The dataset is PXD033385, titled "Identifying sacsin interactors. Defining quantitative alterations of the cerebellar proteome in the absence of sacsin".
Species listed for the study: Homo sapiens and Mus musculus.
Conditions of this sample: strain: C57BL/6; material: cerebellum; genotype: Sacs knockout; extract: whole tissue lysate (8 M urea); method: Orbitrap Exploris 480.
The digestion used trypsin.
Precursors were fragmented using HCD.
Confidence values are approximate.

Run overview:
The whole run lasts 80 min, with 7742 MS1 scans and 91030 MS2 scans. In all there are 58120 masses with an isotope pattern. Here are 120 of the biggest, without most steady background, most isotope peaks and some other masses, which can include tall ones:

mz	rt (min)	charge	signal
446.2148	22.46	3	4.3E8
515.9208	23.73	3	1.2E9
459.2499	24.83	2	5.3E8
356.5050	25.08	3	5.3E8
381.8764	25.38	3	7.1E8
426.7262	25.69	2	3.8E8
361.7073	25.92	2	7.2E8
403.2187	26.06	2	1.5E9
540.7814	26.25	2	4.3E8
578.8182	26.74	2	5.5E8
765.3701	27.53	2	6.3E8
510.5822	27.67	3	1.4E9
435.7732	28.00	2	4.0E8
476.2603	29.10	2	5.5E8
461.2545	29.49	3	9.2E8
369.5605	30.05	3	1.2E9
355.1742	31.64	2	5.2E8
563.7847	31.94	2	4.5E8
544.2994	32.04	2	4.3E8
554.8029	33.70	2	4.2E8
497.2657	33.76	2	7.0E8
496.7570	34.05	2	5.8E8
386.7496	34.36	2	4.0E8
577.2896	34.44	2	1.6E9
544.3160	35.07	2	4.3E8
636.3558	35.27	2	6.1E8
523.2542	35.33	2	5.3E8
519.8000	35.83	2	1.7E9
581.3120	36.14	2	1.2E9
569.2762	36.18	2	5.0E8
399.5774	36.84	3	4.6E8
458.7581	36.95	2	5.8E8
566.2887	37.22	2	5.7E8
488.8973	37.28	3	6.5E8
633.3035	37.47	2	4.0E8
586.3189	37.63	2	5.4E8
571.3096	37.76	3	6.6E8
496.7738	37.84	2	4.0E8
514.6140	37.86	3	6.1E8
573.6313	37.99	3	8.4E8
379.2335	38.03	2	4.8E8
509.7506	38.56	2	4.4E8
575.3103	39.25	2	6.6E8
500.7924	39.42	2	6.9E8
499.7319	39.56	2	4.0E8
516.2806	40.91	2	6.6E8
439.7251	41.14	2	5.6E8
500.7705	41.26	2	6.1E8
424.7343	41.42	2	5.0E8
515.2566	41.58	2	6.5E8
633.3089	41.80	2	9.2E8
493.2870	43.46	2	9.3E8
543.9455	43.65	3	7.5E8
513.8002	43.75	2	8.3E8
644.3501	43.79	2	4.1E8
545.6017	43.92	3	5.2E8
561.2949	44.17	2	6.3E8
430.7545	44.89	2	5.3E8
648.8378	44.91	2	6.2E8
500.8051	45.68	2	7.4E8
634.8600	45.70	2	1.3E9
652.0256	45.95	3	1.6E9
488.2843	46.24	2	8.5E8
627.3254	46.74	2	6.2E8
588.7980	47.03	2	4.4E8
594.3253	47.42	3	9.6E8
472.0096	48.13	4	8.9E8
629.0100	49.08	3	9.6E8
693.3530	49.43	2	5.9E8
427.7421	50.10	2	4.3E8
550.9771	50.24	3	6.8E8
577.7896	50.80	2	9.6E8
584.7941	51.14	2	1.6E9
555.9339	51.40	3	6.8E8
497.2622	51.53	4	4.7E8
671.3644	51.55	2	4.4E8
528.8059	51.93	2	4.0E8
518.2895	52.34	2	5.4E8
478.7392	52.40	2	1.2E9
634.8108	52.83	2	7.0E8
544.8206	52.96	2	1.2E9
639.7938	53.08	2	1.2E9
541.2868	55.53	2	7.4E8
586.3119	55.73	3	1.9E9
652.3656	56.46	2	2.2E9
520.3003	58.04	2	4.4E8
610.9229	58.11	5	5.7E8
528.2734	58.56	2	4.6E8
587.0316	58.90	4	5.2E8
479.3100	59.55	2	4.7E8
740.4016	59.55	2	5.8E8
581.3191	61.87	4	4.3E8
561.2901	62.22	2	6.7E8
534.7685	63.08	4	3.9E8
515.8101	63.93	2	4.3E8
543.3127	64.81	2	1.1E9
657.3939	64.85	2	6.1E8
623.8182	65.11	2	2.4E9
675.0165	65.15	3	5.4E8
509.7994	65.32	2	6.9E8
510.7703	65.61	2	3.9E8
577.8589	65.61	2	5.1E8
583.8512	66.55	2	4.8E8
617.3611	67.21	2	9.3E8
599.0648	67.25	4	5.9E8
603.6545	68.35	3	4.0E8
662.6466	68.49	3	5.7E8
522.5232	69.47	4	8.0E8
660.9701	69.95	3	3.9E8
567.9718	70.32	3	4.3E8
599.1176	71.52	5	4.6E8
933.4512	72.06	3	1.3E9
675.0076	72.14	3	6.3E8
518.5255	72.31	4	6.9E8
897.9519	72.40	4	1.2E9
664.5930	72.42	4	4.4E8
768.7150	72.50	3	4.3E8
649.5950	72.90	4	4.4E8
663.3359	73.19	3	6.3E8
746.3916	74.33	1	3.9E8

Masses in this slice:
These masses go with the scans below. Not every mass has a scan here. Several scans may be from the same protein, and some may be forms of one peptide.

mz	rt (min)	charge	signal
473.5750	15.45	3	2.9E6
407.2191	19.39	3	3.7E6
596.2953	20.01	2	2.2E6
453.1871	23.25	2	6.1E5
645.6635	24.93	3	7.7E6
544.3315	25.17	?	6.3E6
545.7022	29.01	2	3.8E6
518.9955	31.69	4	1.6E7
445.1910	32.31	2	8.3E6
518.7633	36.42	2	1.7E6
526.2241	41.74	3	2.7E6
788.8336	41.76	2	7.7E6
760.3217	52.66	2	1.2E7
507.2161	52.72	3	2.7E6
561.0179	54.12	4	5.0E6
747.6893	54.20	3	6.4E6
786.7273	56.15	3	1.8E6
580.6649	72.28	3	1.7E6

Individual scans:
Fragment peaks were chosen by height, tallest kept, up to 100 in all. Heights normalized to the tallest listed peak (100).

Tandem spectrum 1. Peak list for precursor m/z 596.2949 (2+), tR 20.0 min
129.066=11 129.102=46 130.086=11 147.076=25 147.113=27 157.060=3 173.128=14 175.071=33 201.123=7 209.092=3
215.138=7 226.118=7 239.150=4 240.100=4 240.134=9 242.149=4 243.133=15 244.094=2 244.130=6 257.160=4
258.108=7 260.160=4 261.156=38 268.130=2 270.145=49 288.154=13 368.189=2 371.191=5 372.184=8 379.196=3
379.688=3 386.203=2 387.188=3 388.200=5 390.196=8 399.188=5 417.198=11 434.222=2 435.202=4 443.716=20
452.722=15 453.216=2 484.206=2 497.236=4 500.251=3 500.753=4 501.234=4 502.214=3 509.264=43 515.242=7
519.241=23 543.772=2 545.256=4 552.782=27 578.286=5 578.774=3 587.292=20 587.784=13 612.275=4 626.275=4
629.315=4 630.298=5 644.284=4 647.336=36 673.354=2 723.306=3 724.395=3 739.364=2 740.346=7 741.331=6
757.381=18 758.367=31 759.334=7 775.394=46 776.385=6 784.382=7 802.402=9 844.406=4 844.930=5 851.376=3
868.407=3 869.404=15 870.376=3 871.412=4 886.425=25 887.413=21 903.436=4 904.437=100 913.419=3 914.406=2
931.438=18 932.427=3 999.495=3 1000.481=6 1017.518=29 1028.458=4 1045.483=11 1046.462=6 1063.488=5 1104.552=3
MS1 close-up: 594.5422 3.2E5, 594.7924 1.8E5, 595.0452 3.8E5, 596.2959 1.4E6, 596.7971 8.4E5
Candidate sequences: {"SSIEQKEENK": "99%"}
Source protein: 14-3-3 protein epsilon (Ywhae, P62259)
Matched peaks:
904.437  y7
270.145  b3-18
775.394  y6
129.102  y1-18
509.264  y8^2+
261.156  y2
647.336  y5
175.071  b2
758.367  y6-17
1017.518  y8
147.113  y1
552.782  y9^2+
147.076  a2
886.425  y7-18
519.241  y4
887.413  y7-17
587.292  precursor-18^2+
443.716  y7-18^2+
757.381  y6-18
931.438  b8
452.722  y7^2+
243.133  IE internal
173.128  SI-28 internal
288.154  b3
587.784  precursor-17^2+
130.086  y1-17
1045.483  b9
417.198  b4
390.196  y3
372.184  y3-18
201.123  SI internal
515.242  EQKE internal
215.138  IE-28 internal
784.382  b7-18
258.108  EQ internal
244.130  y2-17
371.191  IEQ internal
388.200  y6^2+
399.188  b4-18
501.234  y4-18
545.256  b5
257.160  QK internal
260.160  a3
500.753  y8-17^2+
240.100  EQ-18 internal
1028.458  b9-17
903.436  a8
502.214  y4-17
379.196  y6-18^2+
157.060  b2-18
913.419  b8-18
379.688  y6-17^2+
387.188  KEE internal
1104.552  y9
543.772  y9-18^2+
914.406  b8-17
386.203  EQK internal
244.094  EN internal
673.354  b6

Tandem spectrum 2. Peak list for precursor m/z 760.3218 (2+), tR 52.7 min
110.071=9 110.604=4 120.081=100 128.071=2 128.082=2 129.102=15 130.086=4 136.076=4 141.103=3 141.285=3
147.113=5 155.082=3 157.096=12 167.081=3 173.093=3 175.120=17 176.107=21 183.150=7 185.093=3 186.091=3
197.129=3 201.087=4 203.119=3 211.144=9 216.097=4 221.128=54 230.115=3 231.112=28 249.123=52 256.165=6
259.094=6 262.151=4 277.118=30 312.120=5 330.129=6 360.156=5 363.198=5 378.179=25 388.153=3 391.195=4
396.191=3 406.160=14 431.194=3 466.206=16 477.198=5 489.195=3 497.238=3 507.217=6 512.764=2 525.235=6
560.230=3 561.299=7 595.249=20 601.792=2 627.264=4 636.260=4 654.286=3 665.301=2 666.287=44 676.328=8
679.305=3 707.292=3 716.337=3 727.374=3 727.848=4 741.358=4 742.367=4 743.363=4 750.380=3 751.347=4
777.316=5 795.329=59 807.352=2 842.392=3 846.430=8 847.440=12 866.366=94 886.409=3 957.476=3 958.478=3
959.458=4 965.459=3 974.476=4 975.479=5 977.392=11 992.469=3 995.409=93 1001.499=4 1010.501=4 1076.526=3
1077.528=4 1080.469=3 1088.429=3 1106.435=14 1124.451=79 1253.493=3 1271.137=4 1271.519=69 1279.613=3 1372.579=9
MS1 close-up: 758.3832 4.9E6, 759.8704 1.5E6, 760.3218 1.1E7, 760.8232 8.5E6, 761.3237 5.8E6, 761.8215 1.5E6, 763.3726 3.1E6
Candidate sequences: {"FTFEEAEAECTSR": "99%"}
Source protein: Versican core protein (Vcan, Q62059)
Matched peaks:
120.081  Imm-F
866.366  y8
995.409  y9
1124.451  y10
1271.519  y11
795.329  y7
221.128  a2
249.123  b2
666.287  y6
277.118  FE internal
231.112  b2-18
378.179  b3-18
595.249  y5
175.120  y1
466.206  y4
406.160  FEE internal
1106.435  y10-18
977.392  y9-18
259.094  EE internal
525.235  b4
330.129  EEA internal
477.198  FEEA internal
312.120  EEA-18 internal
777.316  y7-18
363.198  y3
201.087  EA internal
636.260  y11^2+
262.151  y2
627.264  y11-18^2+
396.191  b3
388.153  FEE-18 internal
173.093  EA-28 internal
497.238  a4

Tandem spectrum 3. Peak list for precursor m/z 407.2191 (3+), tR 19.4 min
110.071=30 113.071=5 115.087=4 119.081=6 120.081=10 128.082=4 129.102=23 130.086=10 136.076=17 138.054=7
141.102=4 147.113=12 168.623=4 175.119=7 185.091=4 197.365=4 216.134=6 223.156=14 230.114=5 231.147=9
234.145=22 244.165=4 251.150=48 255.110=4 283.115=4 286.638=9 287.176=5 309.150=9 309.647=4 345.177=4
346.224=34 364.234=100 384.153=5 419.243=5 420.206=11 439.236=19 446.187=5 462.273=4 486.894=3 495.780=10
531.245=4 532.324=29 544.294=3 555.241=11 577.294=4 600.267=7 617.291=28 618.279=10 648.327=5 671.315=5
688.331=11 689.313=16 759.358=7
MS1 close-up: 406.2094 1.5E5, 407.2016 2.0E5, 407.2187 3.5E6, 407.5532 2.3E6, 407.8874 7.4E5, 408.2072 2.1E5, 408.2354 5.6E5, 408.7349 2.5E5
Candidate sequences: {"HLIPAANT(-h2o)GESK": "85%"}
Source protein: 14-3-3 protein epsilon (Ywhae, P62259)
Matched peaks:
364.234  b3
251.150  b2
346.224  b3-18
110.071  Imm-H
532.324  b5
617.291  y6
129.102  y1-18
234.145  y2
223.156  a2
147.113  y1
420.206  y4
688.331  y7
130.086  y1-17
309.150  y6^2+
231.147  b4^2+
600.267  y6-17
759.358  y8
216.134  y2-18
384.153  NT(-h2o)GE internal
345.177  y3-18
255.110  NT(-h2o)G internal

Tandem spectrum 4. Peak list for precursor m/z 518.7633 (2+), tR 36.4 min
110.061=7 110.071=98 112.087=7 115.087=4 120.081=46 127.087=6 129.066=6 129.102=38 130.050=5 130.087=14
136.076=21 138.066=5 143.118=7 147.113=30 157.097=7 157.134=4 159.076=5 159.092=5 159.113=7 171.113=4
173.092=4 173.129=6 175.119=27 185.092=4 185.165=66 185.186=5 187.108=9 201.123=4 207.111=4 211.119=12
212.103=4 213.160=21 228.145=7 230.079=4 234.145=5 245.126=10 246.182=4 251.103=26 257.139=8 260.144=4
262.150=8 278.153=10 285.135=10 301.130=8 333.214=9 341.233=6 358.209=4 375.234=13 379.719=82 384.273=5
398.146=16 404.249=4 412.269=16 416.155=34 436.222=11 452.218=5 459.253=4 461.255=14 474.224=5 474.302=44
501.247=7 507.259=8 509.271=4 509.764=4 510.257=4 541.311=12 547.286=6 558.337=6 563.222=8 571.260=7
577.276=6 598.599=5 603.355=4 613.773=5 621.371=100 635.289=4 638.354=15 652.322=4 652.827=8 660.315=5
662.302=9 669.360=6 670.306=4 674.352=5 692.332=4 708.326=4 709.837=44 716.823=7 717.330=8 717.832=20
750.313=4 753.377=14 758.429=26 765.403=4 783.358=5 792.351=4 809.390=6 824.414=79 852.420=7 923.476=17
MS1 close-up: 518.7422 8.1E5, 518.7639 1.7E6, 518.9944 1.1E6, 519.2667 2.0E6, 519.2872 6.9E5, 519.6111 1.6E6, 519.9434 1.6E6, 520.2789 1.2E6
Candidate sequences: {"DYHFVISR": "99%"}
Source protein: Disks large homolog 2 (Dlg2, Q91XM9)
Matched peaks:
621.371  y5
110.071  Imm-H
379.719  y6^2+
120.081  Imm-F
474.302  y4
416.155  b3
175.119  y1
758.429  y6
251.103  a2
136.076  Imm-Y
398.146  b3-18
375.234  y3
285.135  HF internal
245.126  y2-17
262.150  y2
257.139  HF-28 internal
301.130  YH internal
563.222  b4
112.087  Imm-R-17
173.129  IS-28 internal
358.209  y3-17
603.355  y5-18
201.123  IS internal
Apparently also in the isolation window: IVADFSASVK [z=2] - y1 147.113, b2 213.160, y2 246.182, y3 333.214, y4 404.249, y6 638.354, y7 753.377, y8 824.414, y9 923.476

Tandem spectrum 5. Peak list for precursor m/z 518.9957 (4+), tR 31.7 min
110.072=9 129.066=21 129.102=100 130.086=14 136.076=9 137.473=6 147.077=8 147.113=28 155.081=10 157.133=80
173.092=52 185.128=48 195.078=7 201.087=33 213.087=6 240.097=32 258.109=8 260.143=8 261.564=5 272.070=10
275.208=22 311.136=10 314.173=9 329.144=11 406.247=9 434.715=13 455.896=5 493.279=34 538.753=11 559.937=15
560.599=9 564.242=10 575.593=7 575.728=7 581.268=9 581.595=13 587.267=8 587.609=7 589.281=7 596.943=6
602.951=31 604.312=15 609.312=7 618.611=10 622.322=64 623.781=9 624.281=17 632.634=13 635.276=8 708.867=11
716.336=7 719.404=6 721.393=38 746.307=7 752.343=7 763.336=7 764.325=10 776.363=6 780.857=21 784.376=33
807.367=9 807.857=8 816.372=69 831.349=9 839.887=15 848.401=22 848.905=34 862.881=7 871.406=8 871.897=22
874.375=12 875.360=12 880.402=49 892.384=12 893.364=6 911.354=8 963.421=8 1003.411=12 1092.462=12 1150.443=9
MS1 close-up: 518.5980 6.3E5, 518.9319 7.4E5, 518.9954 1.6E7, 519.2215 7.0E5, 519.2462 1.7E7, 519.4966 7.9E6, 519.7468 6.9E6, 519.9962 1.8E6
Candidate sequences: {"LAEQAERYDEM(ox)VESMKK": "99%"}
Source protein: 14-3-3 protein epsilon (Ywhae, P62259)
Matched peaks:
129.102  y1-18
157.133  a2
816.372  y13^2+
622.322  y5
173.092  AE-28 internal
880.402  y14^2+
185.128  b2
721.393  y6
493.279  y4
848.905  y14-64^2+ isotope
784.376  y13-64^2+
201.087  AE internal
240.097  EQ-18 internal
147.113  y1
848.401  y14-64^2+
275.208  y2
780.857  y12^2+
604.312  y5-18
130.086  y1-17
434.715  y7^2+
538.753  b9^2+
329.144  AEQ internal
564.242  ERYD internal
311.136  AEQ-18 internal
807.367  y13-18^2+
136.076  Imm-Y
314.173  b3
406.247  y3
807.857  y13-17^2+
258.109  EQ internal
260.143  MK internal
587.267  y14^3+
716.336  y11^2+

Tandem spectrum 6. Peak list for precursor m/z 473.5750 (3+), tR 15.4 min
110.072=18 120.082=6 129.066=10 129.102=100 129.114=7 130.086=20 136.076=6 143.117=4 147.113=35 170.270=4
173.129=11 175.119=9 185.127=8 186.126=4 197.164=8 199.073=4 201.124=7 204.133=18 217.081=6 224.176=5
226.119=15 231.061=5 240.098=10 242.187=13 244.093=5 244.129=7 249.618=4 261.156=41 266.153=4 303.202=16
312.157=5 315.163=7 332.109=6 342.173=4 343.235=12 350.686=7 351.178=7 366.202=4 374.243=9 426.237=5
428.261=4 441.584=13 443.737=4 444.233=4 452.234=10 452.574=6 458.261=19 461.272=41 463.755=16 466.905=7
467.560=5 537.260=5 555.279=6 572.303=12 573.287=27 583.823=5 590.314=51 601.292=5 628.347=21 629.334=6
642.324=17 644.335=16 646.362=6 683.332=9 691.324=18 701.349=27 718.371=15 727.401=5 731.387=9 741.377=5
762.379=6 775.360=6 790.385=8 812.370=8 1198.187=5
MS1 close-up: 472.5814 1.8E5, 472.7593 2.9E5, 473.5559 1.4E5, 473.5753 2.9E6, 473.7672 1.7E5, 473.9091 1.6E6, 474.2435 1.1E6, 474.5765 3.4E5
Candidate sequences: {"KITDDQQESLNK": "99%"}
Source protein: Lupus La protein homolog (Ssb, P32067)
Matched peaks:
129.102  y1-18
590.314  y5
461.272  y4
261.156  y2
147.113  y1
701.349  b6
573.287  b5
130.086  y1-17
458.261  b4
718.371  y6
242.187  b2
343.235  b3
572.303  y5-18
173.129  SL-28 internal
374.243  y3
683.332  b6-18
812.370  b7-17
350.686  y6-18^2+
351.178  b6^2+
201.124  SL internal
244.129  y2-17
555.279  b5-18
217.081  TD internal
332.109  TDD internal
244.093  DQ internal
224.176  b2-18
231.061  DD internal
342.173  b6-18^2+
199.073  TD-18 internal

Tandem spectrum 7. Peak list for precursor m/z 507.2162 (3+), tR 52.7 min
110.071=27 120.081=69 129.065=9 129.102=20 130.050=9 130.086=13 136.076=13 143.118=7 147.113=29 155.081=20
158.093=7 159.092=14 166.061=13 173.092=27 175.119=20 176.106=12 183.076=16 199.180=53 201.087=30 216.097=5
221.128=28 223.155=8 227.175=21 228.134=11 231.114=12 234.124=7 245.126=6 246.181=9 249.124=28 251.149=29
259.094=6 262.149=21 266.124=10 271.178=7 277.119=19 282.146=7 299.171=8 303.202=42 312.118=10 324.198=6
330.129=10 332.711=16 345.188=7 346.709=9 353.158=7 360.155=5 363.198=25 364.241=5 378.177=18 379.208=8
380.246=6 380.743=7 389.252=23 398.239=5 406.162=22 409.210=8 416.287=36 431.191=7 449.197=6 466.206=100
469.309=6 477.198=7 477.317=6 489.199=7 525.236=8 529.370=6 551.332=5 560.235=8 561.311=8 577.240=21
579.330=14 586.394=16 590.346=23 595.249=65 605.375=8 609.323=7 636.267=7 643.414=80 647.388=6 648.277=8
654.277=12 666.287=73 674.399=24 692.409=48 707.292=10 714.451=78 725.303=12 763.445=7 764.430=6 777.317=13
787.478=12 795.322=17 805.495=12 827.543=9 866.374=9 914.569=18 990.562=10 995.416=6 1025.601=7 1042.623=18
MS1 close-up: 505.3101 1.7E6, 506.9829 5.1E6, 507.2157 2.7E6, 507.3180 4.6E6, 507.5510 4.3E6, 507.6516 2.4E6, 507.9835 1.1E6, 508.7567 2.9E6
The same neutral mass as scan 2, at another charge and at about the same time. The peaks in common include that scan's y3, y4, y5, y6, y7, y8, y9 and y11^2+.
Candidate sequences: {"FTFEEAEAECTSR": "99%"}
Source protein: Versican core protein (Vcan, Q62059)
Matched peaks:
466.206  y4
666.287  y6
120.081  Imm-F
595.249  y5
249.124  b2
221.128  a2
363.198  y3
406.162  FEE internal
577.240  y5-18
262.149  y2
175.119  y1
378.177  b3-18
795.322  y7
777.317  y7-18
654.277  b5
725.303  b6
231.114  b2-18
330.129  EEA internal
312.118  EEA-18 internal
707.292  b6-18
866.374  y8
648.277  y6-18
525.236  b4
158.093  y1-17
345.188  y3-18
477.198  FEEA internal
489.199  y9-18^2+
636.267  y11^2+
245.126  y2-17
995.416  y9

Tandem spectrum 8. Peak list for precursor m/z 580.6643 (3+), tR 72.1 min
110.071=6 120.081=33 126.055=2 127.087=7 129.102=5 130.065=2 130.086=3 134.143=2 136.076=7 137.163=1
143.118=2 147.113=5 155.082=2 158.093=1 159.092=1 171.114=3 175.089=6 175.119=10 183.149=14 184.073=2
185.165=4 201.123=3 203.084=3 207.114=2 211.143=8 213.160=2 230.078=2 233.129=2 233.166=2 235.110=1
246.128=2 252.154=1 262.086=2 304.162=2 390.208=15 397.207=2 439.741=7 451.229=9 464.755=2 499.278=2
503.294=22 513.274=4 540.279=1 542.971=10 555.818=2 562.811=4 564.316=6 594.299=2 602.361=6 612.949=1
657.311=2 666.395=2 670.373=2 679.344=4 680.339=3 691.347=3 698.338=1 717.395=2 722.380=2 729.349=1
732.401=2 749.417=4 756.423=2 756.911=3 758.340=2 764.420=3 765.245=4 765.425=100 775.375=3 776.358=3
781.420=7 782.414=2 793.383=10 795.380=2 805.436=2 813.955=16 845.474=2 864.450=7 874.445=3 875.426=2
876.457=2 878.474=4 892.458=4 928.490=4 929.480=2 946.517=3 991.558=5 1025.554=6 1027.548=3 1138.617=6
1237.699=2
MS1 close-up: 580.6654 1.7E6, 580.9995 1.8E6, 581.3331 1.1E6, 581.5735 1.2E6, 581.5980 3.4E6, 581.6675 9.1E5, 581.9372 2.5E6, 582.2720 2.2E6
Candidate sequences: {"LPPLRALDDFVLGSAR": "99%"}
Source protein: PRA1 family protein 2 (Praf2, Q9JIG8)
Matched peaks:
765.425  y14^2+
120.081  Imm-F
503.294  y5
813.955  y15^2+
390.208  y4
183.149  a2
542.971  y15^3+
175.119  y1
211.143  b2
864.450  y8
602.361  y6
1138.617  b10
991.558  b9
749.417  y7
185.165  VL-28 internal
756.911  y14-17^2+
171.114  LG internal
143.118  LG-28 internal
213.160  VL internal
1237.699  b11
732.401  y7-17
756.423  y14-18^2+
666.395  PLRALD internal
805.436  y15-17^2+
252.154  y5^2+
158.093  y1-17

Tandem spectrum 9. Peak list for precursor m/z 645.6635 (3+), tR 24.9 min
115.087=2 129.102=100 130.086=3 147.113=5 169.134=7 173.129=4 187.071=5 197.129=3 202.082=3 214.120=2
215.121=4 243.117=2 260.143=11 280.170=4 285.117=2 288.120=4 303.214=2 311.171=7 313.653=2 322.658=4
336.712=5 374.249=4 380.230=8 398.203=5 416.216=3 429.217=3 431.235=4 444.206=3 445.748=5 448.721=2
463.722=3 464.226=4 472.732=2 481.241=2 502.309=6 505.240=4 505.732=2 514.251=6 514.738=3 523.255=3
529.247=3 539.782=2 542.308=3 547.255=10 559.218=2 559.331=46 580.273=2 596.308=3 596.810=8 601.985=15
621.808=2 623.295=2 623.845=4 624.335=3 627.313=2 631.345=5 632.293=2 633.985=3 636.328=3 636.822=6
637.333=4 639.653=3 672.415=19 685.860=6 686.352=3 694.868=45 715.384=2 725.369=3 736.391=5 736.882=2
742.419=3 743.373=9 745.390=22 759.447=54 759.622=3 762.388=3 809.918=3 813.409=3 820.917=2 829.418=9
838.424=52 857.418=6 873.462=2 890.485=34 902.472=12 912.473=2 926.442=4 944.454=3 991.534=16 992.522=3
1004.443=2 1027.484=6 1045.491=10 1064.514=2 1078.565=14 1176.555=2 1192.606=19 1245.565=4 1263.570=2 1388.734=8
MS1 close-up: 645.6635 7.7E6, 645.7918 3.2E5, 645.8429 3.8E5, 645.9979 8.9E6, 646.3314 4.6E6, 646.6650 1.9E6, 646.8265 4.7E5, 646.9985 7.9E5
Candidate sequences: {"MKGETPVNSTMSIGQARK": "99%"}
Source protein: Guanine nucleotide-binding protein G(I)/G(S)/G(O) subunit gamma-3 (Gng3, P63216)
Matched peaks:
129.102  y1-18
759.447  y7
838.424  y16^2+
559.331  y5
694.868  y13^2+
890.485  y8
745.390  y14^2+
672.415  y6
1192.606  y11
991.534  y9
601.985  y17^3+
1078.565  y10
902.472  y17^2+
260.143  b2
1045.491  b10
547.255  b5
829.418  y16-18^2+
743.373  b7
596.810  y11^2+
1388.734  y13
380.230  y7^2+
311.171  PVN internal
169.134  PV-28 internal
685.860  y13-18^2+
857.418  b8
502.309  y4
514.251  b10-18^2+
1027.484  b10-18
736.391  y14-18^2+
187.071  GE internal
398.203  PVNS internal
445.748  y8^2+
336.712  y6^2+
147.113  y1
1245.565  b12-18
288.120  GET internal
637.333  y12-18^2+
926.442  b9-18
322.658  b6^2+
280.170  y5^2+
374.249  y3
686.352  y13-17^2+
197.129  PV internal
944.454  b9
130.086  y1-17
639.653  precursor-18^3+
202.082  NS internal
416.216  KGET internal
514.738  b10-17^2+
429.217  b8^2+
529.247  b5-18
463.722  b9-18^2+
523.255  b10^2+
742.419  y7-17
542.308  y5-17
725.369  b7-18
809.918  y15^2+
539.782  y10^2+
715.384  a7
1263.570  b12
736.882  y14-17^2+
313.653  b6-18^2+
472.732  b9^2+
243.117  b2-17
303.214  y2
873.462  y8-17
214.120  VN internal
632.293  b12^2+

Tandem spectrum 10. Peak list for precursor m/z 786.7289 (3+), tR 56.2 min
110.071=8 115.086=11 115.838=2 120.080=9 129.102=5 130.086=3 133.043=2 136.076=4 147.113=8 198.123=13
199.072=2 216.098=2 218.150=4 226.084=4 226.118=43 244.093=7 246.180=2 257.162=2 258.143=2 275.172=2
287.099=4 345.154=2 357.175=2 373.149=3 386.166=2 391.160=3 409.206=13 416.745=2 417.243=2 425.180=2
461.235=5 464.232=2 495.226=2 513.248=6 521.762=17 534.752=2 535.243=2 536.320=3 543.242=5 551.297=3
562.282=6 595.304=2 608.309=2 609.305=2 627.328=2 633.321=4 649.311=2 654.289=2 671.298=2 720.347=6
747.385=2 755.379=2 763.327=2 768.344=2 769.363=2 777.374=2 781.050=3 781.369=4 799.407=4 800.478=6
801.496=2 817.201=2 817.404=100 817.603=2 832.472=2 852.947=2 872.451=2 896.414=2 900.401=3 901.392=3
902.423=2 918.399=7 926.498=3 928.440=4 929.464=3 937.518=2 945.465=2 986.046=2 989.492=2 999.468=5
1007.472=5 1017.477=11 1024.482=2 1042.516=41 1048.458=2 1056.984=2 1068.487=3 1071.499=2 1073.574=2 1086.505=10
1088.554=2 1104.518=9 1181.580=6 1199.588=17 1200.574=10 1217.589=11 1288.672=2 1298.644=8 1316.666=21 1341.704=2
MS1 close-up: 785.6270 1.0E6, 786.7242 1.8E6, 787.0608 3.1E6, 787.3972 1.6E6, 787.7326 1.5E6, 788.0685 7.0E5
Candidate sequences: {"ENFYNIHVSLVPQPSATGEQK": "99%"}
Source protein: CTP synthase 2 (Ctps2, P70303)
Matched peaks:
817.404  y8
226.118  PQ internal
1042.516  y10
1316.666  b11
1199.588  b10-18
521.762  y10^2+
198.123  PQ-28 internal
409.206  y8^2+
1217.589  b10
1017.477  b8
1086.505  b9-18
1200.574  b10-17
120.080  Imm-F
1104.518  b9
110.071  Imm-H
147.113  y1
1298.644  b11-18
244.093  b2
918.399  b7
720.347  y7
513.248  y10-17^2+
562.282  y5
129.102  y1-18
999.468  b8-18
461.235  y4
543.242  PSATGE internal
928.440  y9-17
633.321  y6
226.084  b2-18
136.076  Imm-Y
900.401  b7-18
130.086  y1-17
391.160  b3
901.392  b7-17
781.050  precursor-17^3+
373.149  b3-18
258.143  y2-17
1288.672  a11
425.180  NFY internal
464.232  y9-18^2+
945.465  y9
1341.704  y13
275.172  y2
609.305  b10^2+
216.098  a2
357.175  PSAT internal
257.162  y2-18

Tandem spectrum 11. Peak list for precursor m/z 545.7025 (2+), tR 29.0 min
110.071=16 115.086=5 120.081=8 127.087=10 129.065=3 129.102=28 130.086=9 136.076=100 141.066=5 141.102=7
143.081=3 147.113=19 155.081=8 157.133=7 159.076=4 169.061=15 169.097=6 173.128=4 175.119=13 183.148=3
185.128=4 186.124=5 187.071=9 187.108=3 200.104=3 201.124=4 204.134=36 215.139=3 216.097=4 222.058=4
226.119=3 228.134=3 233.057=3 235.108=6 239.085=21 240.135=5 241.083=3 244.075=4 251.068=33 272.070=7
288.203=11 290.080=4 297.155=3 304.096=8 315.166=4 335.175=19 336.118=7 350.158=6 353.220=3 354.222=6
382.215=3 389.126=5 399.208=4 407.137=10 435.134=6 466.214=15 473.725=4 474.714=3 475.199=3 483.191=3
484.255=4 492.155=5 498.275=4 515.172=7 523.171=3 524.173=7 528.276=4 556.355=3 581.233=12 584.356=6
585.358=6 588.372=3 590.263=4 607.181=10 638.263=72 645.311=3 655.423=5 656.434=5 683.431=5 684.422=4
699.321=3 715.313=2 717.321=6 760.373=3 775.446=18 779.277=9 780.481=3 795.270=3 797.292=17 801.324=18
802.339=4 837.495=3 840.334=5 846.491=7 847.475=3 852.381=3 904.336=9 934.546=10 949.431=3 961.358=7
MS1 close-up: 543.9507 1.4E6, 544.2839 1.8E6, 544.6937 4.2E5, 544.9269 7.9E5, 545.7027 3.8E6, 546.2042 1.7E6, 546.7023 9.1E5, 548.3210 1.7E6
Candidate sequences: {"EGCYGDMMGK": "99%"}
Source protein: Versican core protein (Vcan, Q62059)
Matched peaks:
136.076  Imm-Y
638.263  y6
204.134  y2
129.102  y1-18
147.113  y1
335.175  y3
801.324  y7
466.214  y4
169.061  b2-18
607.181  b6-18
187.071  b2
904.336  y8
130.086  y1-17
304.096  GDM internal
272.070  b3-18
336.118  YGD internal
961.358  y9
435.134  b4-18
492.155  b5-18
186.124  y2-18
290.080  b3
159.076  a2
187.108  y2-17

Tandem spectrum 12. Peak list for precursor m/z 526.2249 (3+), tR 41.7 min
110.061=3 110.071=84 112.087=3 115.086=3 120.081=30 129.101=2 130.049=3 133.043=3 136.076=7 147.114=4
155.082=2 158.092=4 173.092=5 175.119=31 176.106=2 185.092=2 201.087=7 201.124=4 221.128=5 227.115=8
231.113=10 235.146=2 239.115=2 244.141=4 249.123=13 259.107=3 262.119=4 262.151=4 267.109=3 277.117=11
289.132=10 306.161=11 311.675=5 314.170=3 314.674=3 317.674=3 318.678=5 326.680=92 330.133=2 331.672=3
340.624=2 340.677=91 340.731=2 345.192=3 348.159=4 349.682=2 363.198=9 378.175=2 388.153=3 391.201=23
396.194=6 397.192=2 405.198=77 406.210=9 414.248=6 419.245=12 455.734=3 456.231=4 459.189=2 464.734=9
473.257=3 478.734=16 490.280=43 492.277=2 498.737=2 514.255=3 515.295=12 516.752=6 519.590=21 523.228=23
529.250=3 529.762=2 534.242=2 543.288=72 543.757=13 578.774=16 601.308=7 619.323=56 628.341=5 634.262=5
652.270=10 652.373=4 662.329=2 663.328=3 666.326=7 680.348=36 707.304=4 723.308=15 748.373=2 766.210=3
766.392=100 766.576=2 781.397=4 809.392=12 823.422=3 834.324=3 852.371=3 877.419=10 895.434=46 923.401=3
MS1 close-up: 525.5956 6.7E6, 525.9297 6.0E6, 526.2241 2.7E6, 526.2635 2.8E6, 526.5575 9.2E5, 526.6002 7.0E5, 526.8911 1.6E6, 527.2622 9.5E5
Relative to scan 2, this peptide measures about 57.02 Da heavier. Recurring here: scan 2's b2, b3, y1, y2 and y3. Shifted by that mass: that scan's y4 to 523.228, y5 to 652.270, y6 to 723.308, y8 to 923.401.
Candidate sequences: {"FTFEEAEAEC(cam)TSR": "90%"}
Source protein: Versican core protein (Vcan, Q62059)
Matched peaks:
175.119  y1
120.081  Imm-F
523.228  y4
723.308  y6
249.123  b2
652.270  y5
231.113  b2-18
363.198  y3
396.194  b3
221.128  a2
634.262  y5-18
707.304  b6-18
262.119  y4^2+
244.141  y2-18
262.151  y2
158.092  y1-17
133.043  Imm-C(cam)
112.087  Imm-R-17
923.401  y8
345.192  y3-18
378.175  b3-18
Apparently also in the isolation window: SRLGEHEFEALMR [z=3] - y2 306.161, b4 414.248, y3 419.245, y4 490.280, b5 543.288, y5 619.323, b6 680.348, y6 766.392, b7 809.392, y7 895.434

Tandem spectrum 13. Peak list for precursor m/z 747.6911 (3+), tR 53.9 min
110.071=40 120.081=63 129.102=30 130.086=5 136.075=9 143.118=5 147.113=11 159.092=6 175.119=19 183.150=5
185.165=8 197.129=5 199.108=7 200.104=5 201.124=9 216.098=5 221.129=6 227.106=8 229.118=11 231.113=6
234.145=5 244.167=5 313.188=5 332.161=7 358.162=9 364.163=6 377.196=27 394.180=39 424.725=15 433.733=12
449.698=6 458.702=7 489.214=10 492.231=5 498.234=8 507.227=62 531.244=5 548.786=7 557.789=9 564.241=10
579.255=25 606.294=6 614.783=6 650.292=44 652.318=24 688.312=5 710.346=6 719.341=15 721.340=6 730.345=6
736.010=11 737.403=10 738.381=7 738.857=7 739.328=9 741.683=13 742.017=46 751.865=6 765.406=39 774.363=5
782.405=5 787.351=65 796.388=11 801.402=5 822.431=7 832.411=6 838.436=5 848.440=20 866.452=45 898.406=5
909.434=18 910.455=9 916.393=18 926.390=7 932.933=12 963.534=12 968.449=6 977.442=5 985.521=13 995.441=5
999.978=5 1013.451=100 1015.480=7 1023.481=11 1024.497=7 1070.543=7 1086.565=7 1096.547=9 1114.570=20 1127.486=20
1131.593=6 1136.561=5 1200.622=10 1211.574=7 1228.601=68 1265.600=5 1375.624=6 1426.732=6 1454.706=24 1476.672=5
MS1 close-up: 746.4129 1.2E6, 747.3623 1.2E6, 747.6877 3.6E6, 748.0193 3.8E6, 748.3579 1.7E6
Candidate sequences: {"SRGFGFITFTNPEHASDAMR": "99%"}
Source protein: RNA-binding protein 3 (Rbm3, O89086)
Matched peaks:
1013.451  y9
1228.601  b11
787.351  y7
120.081  Imm-F
507.227  y9^2+
742.017  precursor-17^3+
866.452  b8
650.292  y6
110.071  Imm-H
394.180  y7^2+
765.406  b7
377.196  y3
579.255  y5
1454.706  b13
652.318  b6
1127.486  y10
1114.570  b10
848.440  b8-18
175.119  y1
916.393  y8
424.725  b8-18^2+
719.341  b13-17^2+
741.683  precursor-18^3+
932.933  b17^2+
433.733  b8^2+
796.388  b14^2+
1200.622  a11
564.241  y10^2+
1096.547  b10-18
557.789  b10^2+
1211.574  b11-17
458.702  y8^2+
548.786  b10-18^2+
1375.624  y12
968.449  b18^2+
364.163  PEH internal
606.294  b11-17^2+
449.698  y8-18^2+
688.312  y12^2+
492.231  y4
1476.672  y13
995.441  y9-18
216.098  TN internal

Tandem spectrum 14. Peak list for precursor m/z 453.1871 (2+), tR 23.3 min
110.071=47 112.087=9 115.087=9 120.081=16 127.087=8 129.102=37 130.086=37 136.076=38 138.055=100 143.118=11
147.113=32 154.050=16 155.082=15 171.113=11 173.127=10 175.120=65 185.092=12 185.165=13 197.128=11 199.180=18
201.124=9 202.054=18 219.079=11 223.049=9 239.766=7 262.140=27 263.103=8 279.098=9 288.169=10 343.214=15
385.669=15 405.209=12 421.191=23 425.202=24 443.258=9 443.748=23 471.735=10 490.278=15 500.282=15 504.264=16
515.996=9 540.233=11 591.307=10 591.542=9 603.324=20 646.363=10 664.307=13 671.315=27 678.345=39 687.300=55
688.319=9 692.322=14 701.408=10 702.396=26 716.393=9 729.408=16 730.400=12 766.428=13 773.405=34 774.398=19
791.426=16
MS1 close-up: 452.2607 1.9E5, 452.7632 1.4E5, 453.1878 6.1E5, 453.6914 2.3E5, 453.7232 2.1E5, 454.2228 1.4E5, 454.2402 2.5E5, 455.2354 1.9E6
Candidate sequences: {"AM(ox)FDYDK": "99%"}
Source protein: Disks large homolog 2 (Dlg2, Q91XM9)
Matched peaks:
687.300  y5
136.076  Imm-Y
129.102  y1-18
130.086  y1-17
147.113  y1
262.140  y2
425.202  y3
421.191  precursor-64^2+
120.081  Imm-F
155.082  b2-64
219.079  b2
540.233  y4

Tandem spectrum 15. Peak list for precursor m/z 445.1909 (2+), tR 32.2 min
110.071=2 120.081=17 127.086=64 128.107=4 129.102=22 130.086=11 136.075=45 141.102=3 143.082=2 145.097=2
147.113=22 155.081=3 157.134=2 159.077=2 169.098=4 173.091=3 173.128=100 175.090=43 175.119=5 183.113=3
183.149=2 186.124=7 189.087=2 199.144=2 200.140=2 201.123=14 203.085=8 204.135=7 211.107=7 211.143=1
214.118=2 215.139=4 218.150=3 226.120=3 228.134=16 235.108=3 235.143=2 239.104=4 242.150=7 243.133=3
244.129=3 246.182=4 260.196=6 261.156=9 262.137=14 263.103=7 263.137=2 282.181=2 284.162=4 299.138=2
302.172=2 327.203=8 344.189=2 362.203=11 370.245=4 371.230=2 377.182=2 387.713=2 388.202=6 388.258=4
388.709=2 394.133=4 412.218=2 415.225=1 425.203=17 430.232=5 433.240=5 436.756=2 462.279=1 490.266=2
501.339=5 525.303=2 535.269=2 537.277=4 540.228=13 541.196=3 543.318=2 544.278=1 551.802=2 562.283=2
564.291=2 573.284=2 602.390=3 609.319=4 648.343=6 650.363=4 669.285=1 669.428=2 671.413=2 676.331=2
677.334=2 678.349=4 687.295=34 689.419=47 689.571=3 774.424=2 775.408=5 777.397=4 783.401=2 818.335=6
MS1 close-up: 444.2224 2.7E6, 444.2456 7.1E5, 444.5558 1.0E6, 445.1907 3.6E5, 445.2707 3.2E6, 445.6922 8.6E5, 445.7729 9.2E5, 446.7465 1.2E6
Relative to scan 14, the neutral mass is about 15.99 Da lighter. Recurring here: that scan's y1, y2, y3, y4 and y5. Moved by the same mass: that scan's b2 to 203.085.
Candidate sequences: {"AMFDYDK": "99%"}
Source protein: Disks large homolog 2 (Dlg2, Q91XM9)
Matched peaks:
136.075  Imm-Y
175.090  a2
687.295  y5
129.102  y1-18
147.113  y1
120.081  Imm-F
425.203  y3
262.137  y2
540.228  y4
130.086  y1-17
203.085  b2
818.335  y6
244.129  y2-18
669.285  y5-18

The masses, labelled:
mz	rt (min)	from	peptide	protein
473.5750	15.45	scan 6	KITDDQQESLNK	Ssb
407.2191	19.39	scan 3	HLIPAANT(-h2o)GESK	Ywhae
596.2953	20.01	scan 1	SSIEQKEENK	Ywhae
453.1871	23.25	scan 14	AM(ox)FDYDK	Dlg2
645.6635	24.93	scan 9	MKGETPVNSTMSIGQARK	Gng3
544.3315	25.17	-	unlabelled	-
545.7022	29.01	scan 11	EGCYGDMMGK	Vcan
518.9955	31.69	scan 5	LAEQAERYDEM(ox)VESMKK	Ywhae
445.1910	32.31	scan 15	AMFDYDK	Dlg2
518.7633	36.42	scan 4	DYHFVISR	Dlg2
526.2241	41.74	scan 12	FTFEEAEAEC(cam)TSR	Vcan
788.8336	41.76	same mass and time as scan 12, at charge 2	FTFEEAEAEC(cam)TSR	Vcan
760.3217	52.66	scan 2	FTFEEAEAECTSR	Vcan
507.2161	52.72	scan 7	FTFEEAEAECTSR	Vcan
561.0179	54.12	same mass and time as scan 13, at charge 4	SRGFGFITFTNPEHASDAMR	Rbm3
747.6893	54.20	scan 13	SRGFGFITFTNPEHASDAMR	Rbm3
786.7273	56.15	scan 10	ENFYNIHVSLVPQPSATGEQK	Ctps2
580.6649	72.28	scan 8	LPPLRALDDFVLGSAR	Praf2

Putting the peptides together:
- Scans 1, 3 and 5: 3 peptides of 14-3-3 protein epsilon (Ywhae, P62259). These scans cover residues 13-29, 64-73 and 107-118 of its 255 residues.
- Scans 2, 7, 11 and 12: 2 peptides of Versican core protein (Vcan, Q62059). These scans cover residues 215-224 and 261-273 of its 3357 residues.
- Scans 4, 14 and 15: 2 peptides of Disks large homolog 2 (Dlg2, Q91XM9). These scans cover residues 543-549 and 707-714 of its 852 residues.